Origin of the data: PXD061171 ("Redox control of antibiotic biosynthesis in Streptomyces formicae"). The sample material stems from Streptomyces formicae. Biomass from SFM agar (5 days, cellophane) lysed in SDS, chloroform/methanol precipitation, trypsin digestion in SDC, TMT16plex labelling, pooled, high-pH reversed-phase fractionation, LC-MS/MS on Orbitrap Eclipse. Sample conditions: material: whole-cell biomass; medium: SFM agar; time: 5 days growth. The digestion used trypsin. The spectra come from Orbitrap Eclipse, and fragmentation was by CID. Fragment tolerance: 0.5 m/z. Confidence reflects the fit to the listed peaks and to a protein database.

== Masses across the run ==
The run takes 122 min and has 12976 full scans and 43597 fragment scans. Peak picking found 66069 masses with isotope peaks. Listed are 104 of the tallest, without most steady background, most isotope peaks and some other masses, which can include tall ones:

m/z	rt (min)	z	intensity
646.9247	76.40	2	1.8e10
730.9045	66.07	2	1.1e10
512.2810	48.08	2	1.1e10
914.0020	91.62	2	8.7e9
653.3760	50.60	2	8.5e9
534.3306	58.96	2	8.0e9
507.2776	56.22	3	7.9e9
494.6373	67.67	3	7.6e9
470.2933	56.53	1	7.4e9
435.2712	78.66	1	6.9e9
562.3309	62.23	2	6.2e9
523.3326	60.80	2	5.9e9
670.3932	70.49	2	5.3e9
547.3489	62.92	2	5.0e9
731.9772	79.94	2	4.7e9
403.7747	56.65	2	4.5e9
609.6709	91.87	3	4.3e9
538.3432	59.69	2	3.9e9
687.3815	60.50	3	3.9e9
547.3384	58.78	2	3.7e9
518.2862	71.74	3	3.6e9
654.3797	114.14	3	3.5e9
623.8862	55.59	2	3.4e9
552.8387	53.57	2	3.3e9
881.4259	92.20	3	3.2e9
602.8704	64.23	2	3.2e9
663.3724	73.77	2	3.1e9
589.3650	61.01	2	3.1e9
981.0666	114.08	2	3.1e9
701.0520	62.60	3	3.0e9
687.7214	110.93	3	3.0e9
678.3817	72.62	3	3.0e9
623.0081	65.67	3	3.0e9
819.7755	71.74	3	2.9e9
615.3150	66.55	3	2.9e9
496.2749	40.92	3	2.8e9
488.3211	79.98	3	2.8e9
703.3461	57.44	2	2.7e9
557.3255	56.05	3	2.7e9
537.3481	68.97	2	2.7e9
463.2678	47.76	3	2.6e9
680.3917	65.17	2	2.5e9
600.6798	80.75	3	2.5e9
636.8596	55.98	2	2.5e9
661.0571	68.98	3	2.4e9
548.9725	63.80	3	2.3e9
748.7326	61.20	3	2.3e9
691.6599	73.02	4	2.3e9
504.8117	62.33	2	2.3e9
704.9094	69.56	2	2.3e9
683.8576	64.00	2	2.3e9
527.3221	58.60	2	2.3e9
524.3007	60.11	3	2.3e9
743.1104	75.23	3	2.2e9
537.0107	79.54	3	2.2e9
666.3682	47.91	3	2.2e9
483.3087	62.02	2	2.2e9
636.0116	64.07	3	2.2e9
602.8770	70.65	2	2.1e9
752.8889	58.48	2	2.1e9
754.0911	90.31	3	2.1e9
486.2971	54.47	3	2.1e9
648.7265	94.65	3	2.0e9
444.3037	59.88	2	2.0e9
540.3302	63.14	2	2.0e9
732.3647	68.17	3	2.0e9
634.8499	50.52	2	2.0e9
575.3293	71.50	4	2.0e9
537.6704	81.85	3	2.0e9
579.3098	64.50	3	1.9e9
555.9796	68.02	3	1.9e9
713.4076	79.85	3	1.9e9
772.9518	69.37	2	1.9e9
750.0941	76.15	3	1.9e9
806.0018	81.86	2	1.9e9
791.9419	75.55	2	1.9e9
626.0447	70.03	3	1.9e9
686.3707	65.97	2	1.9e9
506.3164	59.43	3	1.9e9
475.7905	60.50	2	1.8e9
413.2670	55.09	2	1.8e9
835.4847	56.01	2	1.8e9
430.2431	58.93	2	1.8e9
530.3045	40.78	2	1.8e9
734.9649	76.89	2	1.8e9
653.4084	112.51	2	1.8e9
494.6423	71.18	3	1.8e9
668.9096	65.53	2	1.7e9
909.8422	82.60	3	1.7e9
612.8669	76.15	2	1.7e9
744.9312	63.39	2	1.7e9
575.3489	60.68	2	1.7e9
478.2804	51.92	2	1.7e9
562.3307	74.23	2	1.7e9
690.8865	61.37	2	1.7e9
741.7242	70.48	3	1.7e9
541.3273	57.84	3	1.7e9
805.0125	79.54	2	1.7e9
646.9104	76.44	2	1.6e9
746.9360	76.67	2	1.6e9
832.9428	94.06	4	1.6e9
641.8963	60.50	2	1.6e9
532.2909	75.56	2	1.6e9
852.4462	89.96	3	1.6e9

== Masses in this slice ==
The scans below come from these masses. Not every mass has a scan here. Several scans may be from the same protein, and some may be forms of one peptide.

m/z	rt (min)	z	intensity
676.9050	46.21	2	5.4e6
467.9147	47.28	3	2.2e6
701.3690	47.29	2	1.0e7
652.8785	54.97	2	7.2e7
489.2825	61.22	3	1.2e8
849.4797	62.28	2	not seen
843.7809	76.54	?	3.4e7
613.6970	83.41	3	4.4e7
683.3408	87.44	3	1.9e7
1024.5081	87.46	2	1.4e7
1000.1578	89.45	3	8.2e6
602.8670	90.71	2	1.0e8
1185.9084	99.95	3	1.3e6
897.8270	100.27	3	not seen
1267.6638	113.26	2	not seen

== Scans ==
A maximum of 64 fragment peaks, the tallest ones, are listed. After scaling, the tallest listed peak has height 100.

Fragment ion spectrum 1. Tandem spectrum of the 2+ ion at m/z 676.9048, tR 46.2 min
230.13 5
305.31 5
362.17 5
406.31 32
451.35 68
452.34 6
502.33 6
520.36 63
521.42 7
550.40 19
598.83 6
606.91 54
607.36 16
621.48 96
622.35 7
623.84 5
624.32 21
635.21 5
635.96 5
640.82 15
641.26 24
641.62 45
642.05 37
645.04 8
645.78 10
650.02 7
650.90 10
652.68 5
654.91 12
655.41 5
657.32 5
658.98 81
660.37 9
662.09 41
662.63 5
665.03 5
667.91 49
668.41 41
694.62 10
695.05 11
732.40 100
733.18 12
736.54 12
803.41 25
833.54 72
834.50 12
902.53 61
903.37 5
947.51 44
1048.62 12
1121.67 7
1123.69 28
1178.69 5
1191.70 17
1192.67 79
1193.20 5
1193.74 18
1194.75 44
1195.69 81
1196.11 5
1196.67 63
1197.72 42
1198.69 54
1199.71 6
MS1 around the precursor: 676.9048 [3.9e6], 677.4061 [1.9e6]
Best match: [TMTpro]-TNPDAVK[TMTpro] (prob. 0.99)
From: Uridylate kinase (pyrH, A0A291QGT2)
Annotation:
406.31 → b1
451.35 → y1
452.34 → y1 isotope
502.33 → b2-H2O
520.36 → b2
521.42 → b2 isotope
550.40 → y2
621.48 → y3
622.35 → y3 isotope
667.91 → p-H2O++
732.40 → b4
736.54 → y4
803.41 → b5
833.54 → y5
834.50 → y5 isotope
902.53 → b6
903.37 → b6 isotope
947.51 → y6

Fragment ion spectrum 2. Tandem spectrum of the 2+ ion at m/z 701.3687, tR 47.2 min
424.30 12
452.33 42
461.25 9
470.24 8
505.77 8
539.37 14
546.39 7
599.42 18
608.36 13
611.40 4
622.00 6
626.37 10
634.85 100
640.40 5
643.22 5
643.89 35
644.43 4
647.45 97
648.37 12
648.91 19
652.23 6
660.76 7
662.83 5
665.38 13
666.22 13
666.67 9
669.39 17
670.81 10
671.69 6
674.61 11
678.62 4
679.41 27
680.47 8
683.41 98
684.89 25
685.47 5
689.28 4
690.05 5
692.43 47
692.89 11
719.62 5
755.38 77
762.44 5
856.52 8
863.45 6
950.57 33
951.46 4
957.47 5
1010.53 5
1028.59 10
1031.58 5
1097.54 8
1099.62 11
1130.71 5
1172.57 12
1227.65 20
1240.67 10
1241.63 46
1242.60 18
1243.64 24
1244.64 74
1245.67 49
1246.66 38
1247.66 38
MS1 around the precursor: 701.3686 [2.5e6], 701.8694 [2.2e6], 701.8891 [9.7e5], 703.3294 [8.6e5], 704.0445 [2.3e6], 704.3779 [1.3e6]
Best match: [TMTpro]-FSTDTTAAQR (prob. 0.99)
From: Uridylate kinase (pyrH, A0A291QGT2)
Annotation:
424.30 → a1
452.33 → b1
539.37 → b2
546.39 → y5
640.40 → b3
647.45 → y6
648.37 → y6 isotope
692.43 → p-H2O++
755.38 → b4
762.44 → y7
856.52 → b5
863.45 → y8
950.57 → y9
951.46 → y9 isotope
957.47 → b6
1010.53 → b7-H2O
1028.59 → b7
1099.62 → b8
1227.65 → b9

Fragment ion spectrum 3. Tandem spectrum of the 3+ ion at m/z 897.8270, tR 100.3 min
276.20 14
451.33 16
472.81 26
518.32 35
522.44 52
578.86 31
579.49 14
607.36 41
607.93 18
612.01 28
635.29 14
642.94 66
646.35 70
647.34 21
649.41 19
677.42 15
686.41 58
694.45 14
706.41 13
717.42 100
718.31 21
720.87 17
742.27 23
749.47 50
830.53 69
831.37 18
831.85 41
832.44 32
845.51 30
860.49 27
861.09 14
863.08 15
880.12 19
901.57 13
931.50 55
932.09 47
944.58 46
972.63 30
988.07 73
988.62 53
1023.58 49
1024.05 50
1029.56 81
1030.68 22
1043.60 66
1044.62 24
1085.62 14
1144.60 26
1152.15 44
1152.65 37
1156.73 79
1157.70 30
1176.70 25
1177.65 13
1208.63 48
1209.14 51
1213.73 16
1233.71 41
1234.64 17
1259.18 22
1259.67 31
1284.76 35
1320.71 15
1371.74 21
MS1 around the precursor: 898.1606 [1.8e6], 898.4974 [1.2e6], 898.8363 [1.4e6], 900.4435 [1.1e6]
Best match: [TMTpro]-SQEPVVVIGASSGFGAALAQELTR (prob. 0.99)
From: Short-chain dehydrogenase/reductase SDR (KY5_0701, A0A291Q1X7)
Annotation:
276.20 → y2
451.33 → y8++
472.81 → b6++
518.32 → y4
646.35 → y5
647.34 → y5 isotope
649.41 → b3
717.42 → y6
718.31 → y6 isotope
720.87 → b12-H2O++
749.47 → b13-H2O++
830.53 → y7
831.37 → y7 isotope
831.85 → b14++
845.51 → b5
860.49 → b15++
901.57 → y8
931.50 → b17++
944.58 → b6
972.63 → y9
988.07 → b18++
1024.05 → b19++
1029.56 → y10
1030.68 → y10 isotope
1043.60 → b7
1044.62 → b7 isotope
1152.15 → b21++
1156.73 → b8
1157.70 → b8 isotope
1176.70 → y11
1177.65 → y11 isotope
1209.14 → b22++
1213.73 → b9
1233.71 → y12
1234.64 → y12 isotope
1259.67 → b23++
1284.76 → b10
1320.71 → y13
1371.74 → b11

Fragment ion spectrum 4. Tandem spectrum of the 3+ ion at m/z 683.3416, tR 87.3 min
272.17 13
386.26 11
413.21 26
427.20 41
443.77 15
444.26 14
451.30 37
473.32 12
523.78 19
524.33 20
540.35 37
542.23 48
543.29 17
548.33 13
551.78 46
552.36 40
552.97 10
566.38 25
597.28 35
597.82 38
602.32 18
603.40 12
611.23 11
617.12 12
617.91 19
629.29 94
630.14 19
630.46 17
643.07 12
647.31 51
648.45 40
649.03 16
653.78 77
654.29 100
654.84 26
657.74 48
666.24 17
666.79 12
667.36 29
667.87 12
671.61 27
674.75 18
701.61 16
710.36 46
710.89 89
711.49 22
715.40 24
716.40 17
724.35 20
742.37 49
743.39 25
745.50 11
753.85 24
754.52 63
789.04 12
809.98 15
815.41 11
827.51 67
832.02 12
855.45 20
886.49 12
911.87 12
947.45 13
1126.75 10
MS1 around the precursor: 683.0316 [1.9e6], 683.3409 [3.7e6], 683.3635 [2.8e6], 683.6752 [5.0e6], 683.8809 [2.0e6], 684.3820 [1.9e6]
Best match: [TMTpro]-DNLPAAC[Carbamidomethyl]FLLSEDAAH (prob. 0.99)
From: Short-chain dehydrogenase/reductase SDR (KY5_0701, A0A291Q1X7)
Annotation:
413.21 → y4
542.23 → y5
543.29 → y5 isotope
597.28 → b8++
611.23 → y6-H2O
629.29 → y6
630.14 → y6 isotope
647.31 → b3
654.29 → b9++
701.61 → y13++ or b10-H2O++
710.36 → b10++
724.35 → y7-H2O
742.37 → y7
743.39 → y7 isotope
753.85 → b11++
855.45 → y8
886.49 → b6
947.45 → b15++

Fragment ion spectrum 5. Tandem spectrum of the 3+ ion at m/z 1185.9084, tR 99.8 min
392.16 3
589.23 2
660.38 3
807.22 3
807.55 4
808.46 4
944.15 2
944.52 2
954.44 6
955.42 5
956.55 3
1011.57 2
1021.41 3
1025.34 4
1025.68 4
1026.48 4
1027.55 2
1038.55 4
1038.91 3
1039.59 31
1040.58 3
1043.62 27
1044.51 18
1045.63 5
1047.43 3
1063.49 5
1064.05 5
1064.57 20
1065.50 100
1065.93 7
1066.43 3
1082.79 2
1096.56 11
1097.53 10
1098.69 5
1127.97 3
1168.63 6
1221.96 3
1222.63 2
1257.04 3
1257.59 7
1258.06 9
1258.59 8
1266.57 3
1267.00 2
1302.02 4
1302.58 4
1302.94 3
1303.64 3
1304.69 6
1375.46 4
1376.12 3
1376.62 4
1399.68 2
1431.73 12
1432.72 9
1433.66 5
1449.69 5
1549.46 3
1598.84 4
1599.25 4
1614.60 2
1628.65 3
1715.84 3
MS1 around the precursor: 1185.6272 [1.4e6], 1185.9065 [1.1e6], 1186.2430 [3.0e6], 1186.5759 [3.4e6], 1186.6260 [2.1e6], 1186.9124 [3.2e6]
Best match: [TMTpro]-SPEGPGDVPYQPVDVTSDESVAAFFAEVDAR (prob. 0.90)
From: Short-chain dehydrogenase/reductase SDR (KY5_0701, A0A291Q1X7)
Annotation:
392.16 → b1
589.23 → y5
660.38 → y6
944.52 → b7
954.44 → y8
1043.62 → b8
1044.51 → b8 isotope
1064.05 → b18-H2O++
1096.56 → y10
1097.53 → y10 isotope
1431.73 → b11
1432.72 → b11 isotope

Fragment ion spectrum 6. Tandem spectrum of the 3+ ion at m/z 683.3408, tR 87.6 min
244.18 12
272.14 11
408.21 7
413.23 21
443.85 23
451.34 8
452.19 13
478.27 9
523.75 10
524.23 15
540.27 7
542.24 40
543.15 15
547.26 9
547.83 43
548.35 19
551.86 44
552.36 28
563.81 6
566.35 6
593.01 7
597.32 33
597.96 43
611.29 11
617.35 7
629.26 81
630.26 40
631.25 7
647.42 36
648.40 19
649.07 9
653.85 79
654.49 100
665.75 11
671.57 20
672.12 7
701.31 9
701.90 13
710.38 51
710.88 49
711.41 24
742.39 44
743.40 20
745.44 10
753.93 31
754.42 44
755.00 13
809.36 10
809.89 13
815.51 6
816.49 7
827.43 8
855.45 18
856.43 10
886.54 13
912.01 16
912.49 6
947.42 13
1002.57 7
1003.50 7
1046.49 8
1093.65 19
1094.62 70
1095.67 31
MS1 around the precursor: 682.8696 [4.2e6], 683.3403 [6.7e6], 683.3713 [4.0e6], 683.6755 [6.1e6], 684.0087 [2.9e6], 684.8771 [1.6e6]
The same precursor as scan 4 and at about the same time. The peaks in common include that scan's b9++, b10++, b11++, y4, y5, y6, y7 and y8.
Best match: [TMTpro]-DNLPAAC[Carbamidomethyl]FLLSEDAAH (prob. 0.99)
From: Short-chain dehydrogenase/reductase SDR (KY5_0701, A0A291Q1X7)
Annotation:
413.23 → y4
524.23 → y5-H2O
542.24 → y5
543.15 → y5 isotope
597.32 → b8++
611.29 → y6-H2O
617.35 → y11++
629.26 → y6
630.26 → y6 isotope
647.42 → b3
648.40 → b3 isotope
653.85 → b9++
710.38 → b10++
742.39 → y7
743.40 → y7 isotope
753.93 → b11++
815.51 → b5
855.45 → y8
856.43 → y8 isotope
886.54 → b6
1002.57 → y9
1046.49 → b7

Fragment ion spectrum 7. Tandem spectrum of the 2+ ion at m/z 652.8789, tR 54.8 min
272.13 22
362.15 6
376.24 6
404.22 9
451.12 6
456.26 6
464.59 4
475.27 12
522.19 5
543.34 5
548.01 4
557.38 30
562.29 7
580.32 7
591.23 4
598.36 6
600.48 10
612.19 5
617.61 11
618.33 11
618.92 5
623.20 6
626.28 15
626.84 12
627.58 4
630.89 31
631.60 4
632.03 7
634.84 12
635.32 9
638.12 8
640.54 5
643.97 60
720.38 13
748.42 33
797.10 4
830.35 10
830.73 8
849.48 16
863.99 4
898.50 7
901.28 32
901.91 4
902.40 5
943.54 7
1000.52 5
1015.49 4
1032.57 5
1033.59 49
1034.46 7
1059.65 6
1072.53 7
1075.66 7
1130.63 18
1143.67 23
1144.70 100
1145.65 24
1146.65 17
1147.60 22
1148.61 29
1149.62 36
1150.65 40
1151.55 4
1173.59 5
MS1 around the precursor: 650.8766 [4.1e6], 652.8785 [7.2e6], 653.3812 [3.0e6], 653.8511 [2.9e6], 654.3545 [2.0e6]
Best match: [TMTpro]-GISGETPLAR (prob. 0.99)
From: Short-chain dehydrogenase/reductase SDR (KY5_0701, A0A291Q1X7)
Annotation:
362.15 → b1
456.26 → y4
475.27 → b2
557.38 → y5
562.29 → b3
643.97 → p-H2O++
720.38 → a5
748.42 → b5
830.35 → y8
849.48 → b6
943.54 → y9
1059.65 → b8
1130.63 → b9

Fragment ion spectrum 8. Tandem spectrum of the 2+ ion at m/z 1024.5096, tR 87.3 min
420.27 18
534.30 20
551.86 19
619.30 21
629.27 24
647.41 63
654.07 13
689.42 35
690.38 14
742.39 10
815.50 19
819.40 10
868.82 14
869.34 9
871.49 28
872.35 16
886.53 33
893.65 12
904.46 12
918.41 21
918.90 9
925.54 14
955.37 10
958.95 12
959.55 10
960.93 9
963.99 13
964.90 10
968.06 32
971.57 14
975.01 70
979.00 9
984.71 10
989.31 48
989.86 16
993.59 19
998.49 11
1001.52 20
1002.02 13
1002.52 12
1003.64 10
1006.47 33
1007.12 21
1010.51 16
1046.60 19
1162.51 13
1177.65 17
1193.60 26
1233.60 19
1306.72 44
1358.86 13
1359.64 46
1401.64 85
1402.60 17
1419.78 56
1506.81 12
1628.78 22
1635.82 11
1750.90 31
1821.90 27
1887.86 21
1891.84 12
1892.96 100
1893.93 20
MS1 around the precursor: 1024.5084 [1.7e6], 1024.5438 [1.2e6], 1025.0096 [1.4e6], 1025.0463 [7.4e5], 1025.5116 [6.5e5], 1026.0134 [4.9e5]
The same neutral mass as scan 4, in a different charge state and at about the same time. Recurring here: scan 4's b3, b6, y6 and y7.
Best match: [TMTpro]-DNLPAAC[Carbamidomethyl]FLLSEDAAH (prob. 0.99)
From: Short-chain dehydrogenase/reductase SDR (KY5_0701, A0A291Q1X7)
Annotation:
420.27 → b1
534.30 → b2
619.30 → a3
629.27 → y6
647.41 → b3
742.39 → y7
815.50 → b5
886.53 → b6
1002.52 → y9
1003.64 → y9 isotope
1046.60 → b7
1162.51 → y10
1193.60 → b8
1233.60 → y11
1306.72 → b9
1401.64 → y13
1402.60 → y13 isotope
1419.78 → b10
1506.81 → b11
1628.78 → y15
1635.82 → b12
1750.90 → b13
1821.90 → b14
1892.96 → b15
1893.93 → b15 isotope

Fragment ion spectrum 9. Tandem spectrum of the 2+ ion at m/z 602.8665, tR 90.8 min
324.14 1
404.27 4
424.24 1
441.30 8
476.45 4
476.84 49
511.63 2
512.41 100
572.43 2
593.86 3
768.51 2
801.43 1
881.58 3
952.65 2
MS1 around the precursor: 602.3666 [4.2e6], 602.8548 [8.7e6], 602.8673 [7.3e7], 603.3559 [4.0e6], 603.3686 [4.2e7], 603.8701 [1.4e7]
Best match: [TMTpro]-VPVPALAAY (prob. 0.90)
From: Short-chain dehydrogenase/reductase SDR (KY5_0701, A0A291Q1X7)
Annotation:
324.14 → y3
404.27 → b1
572.43 → a3
593.86 → p-H2O++
768.51 → b5
881.58 → b6
952.65 → b7

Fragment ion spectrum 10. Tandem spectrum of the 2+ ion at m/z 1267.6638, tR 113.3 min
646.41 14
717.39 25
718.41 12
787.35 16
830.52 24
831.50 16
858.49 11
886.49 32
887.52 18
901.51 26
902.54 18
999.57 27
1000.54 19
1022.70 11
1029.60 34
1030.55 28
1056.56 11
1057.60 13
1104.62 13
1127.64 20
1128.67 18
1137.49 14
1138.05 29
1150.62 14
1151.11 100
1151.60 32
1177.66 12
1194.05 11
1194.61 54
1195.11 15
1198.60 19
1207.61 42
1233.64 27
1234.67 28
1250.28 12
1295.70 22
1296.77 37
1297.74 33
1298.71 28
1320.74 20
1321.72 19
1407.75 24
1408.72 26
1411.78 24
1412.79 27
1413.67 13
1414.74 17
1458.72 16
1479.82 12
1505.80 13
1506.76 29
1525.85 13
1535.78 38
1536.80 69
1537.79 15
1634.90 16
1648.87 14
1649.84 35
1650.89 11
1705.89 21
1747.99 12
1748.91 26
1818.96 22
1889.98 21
Against scan 3, this peptide measures about 157.15 Da lighter. Recurring here: that scan's y5, y6, y7, y8, y10, y12 and y13. Shifted by that mass: that scan's b6 to 787.35 (b7 here), b7 to 886.49 (b8 here), b8 to 999.57 (b9 here), b9 to 1056.56 (b10 here), b10 to 1127.64 (b11 here).
Best match: M[Oxidation]SQEPVVVIGASSGFGAALAQELTR (prob. 0.90)
From: Short-chain dehydrogenase/reductase SDR (KY5_0701, A0A291Q1X7)
Annotation:
646.41 → y5
717.39 → y6
718.41 → y6 isotope
787.35 → b7
830.52 → y7
831.50 → y7 isotope
858.49 → a8
886.49 → b8
887.52 → b8 isotope
901.51 → y8
902.54 → y8 isotope
999.57 → b9
1000.54 → b9 isotope
1029.60 → y10
1030.55 → y10 isotope
1056.56 → b10
1127.64 → b11
1128.67 → b11 isotope
1151.11 → y23++
1194.61 → y24++
1233.64 → y12
1320.74 → y13
1321.72 → y13 isotope
1407.75 → y14
1408.72 → y14 isotope
1505.80 → b15
1535.78 → y16
1648.87 → y17
1747.99 → y18

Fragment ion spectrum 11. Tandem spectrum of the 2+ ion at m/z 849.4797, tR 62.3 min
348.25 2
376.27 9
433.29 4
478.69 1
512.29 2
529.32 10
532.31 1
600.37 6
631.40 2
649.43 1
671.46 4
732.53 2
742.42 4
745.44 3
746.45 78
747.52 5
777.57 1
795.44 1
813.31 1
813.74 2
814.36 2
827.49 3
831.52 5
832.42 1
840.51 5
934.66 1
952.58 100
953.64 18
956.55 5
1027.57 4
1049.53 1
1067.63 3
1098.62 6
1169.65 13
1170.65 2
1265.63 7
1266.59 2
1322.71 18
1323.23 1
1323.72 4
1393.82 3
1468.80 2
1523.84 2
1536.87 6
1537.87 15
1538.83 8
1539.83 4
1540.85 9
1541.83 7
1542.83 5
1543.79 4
Best match: unidentified

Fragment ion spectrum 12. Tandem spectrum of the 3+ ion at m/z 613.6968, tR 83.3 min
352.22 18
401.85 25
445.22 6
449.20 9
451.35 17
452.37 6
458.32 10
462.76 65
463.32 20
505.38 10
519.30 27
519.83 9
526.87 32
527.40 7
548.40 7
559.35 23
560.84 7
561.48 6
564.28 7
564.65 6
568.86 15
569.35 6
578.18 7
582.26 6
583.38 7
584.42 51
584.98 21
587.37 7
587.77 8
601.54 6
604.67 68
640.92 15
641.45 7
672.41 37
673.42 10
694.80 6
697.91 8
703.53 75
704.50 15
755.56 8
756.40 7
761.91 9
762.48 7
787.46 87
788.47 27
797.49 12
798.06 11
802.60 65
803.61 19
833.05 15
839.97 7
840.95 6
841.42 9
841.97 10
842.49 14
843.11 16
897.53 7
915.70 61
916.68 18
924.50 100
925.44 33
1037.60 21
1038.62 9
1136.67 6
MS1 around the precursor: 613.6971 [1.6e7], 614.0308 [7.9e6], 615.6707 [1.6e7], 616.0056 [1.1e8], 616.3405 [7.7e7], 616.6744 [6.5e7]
Best match: [TMTpro]-TVVVVLHDLNQAAR (prob. 0.99)
From: ABC-type Fe3+-siderophore transport system, ATPase component (KY5_3633, A0A291QAD3)
Annotation:
401.85 → b5++
445.22 → y4
462.76 → y8++
505.38 → b2
519.30 → y9++
526.87 → b7++
559.35 → y5
568.86 → y10++
584.42 → b8++
640.92 → b9++
672.41 → y6
673.42 → y6 isotope
697.91 → b10++
703.53 → b4
704.50 → b4 isotope
761.91 → b11++
787.46 → y7
788.47 → y7 isotope
797.49 → b12++
802.60 → b5
803.61 → b5 isotope
833.05 → b13++
915.70 → b6
916.68 → b6 isotope
924.50 → y8
925.44 → y8 isotope
1037.60 → y9
1038.62 → y9 isotope
1136.67 → y10

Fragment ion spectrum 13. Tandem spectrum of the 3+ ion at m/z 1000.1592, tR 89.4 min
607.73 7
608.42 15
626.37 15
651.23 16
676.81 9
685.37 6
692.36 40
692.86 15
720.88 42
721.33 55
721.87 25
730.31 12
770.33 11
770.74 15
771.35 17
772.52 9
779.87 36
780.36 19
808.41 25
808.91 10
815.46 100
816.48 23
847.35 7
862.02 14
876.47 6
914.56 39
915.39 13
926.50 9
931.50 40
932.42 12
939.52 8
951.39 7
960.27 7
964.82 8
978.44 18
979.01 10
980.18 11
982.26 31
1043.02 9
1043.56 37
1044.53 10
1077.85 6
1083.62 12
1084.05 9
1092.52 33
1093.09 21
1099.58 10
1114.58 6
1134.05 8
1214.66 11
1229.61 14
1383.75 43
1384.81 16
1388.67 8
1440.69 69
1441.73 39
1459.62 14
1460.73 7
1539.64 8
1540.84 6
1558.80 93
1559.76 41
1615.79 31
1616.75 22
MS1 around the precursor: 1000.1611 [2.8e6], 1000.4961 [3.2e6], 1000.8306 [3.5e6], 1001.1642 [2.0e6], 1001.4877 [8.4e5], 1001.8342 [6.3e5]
Best match: [TMTpro]-GFVYC[Carbamidomethyl]PADSSAVGPGWEVPVEEVSR (prob. 0.99)
From: Short-chain dehydrogenase/reductase SDR (KY5_0701, A0A291Q1X7)
Annotation:
608.42 → b3
692.36 → y12++
721.33 → y13++
770.33 → y14++
779.87 → b12++
808.41 → b13++
815.46 → y7
816.48 → y7 isotope
876.47 → b15-H2O++
914.56 → y8
915.39 → y8 isotope
931.50 → b5
932.42 → b5 isotope
978.44 → b16++
1043.02 → b17++
1043.56 → y9
1044.53 → y9 isotope
1083.62 → b18-H2O++
1092.52 → b18++
1099.58 → b7
1114.58 → y21++
1214.66 → b8
1229.61 → y10
1383.75 → y12
1384.81 → y12 isotope
1388.67 → b10
1440.69 → y13
1441.73 → y13 isotope
1459.62 → b11
1460.73 → b11 isotope
1558.80 → b12
1559.76 → b12 isotope
1615.79 → b13
1616.75 → b13 isotope

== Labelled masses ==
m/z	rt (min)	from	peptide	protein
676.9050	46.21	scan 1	[TMTpro]-TNPDAVK[TMTpro]	pyrH
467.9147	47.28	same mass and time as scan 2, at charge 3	[TMTpro]-FSTDTTAAQR	pyrH
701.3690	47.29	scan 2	[TMTpro]-FSTDTTAAQR	pyrH
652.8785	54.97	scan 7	[TMTpro]-GISGETPLAR	Short-chain dehydrogenase/reductase SDR (A0A291Q1X7)
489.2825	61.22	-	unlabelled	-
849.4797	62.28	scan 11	unlabelled	-
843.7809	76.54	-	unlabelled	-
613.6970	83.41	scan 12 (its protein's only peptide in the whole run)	[TMTpro]-TVVVVLHDLNQAAR	ABC-type Fe3+-siderophore transport system, ATPase component (A0A291QAD3) (rests on one peptide)
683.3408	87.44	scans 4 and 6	[TMTpro]-DNLPAAC[Carbamidomethyl]FLLSEDAAH	Short-chain dehydrogenase/reductase SDR (A0A291Q1X7)
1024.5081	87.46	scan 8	[TMTpro]-DNLPAAC[Carbamidomethyl]FLLSEDAAH	Short-chain dehydrogenase/reductase SDR (A0A291Q1X7)
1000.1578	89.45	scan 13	[TMTpro]-GFVYC[Carbamidomethyl]PADSSAVGPGWEVPVEEVSR	Short-chain dehydrogenase/reductase SDR (A0A291Q1X7)
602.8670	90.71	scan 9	[TMTpro]-VPVPALAAY	Short-chain dehydrogenase/reductase SDR (A0A291Q1X7)
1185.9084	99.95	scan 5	[TMTpro]-SPEGPGDVPYQPVDVTSDESVAAFFAEVDAR	Short-chain dehydrogenase/reductase SDR (A0A291Q1X7)
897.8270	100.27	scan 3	[TMTpro]-SQEPVVVIGASSGFGAALAQELTR	Short-chain dehydrogenase/reductase SDR (A0A291Q1X7)
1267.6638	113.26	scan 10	M[Oxidation]SQEPVVVIGASSGFGAALAQELTR	Short-chain dehydrogenase/reductase SDR (A0A291Q1X7)

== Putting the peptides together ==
- Scans 1 and 2: 2 peptides of Uridylate kinase (pyrH, A0A291QGT2). These scans cover residues 149-158 and 184-190 of its 253 residues.
- Scans 3, 4, 5, 6, 7, 8, 9, 10 and 13: 7 peptides of Short-chain dehydrogenase/reductase SDR (KY5_0701, A0A291Q1X7). These scans cover residues 1-25, 36-66, 72-96, 134-142, 171-180 and 204-219 of its 233 residues.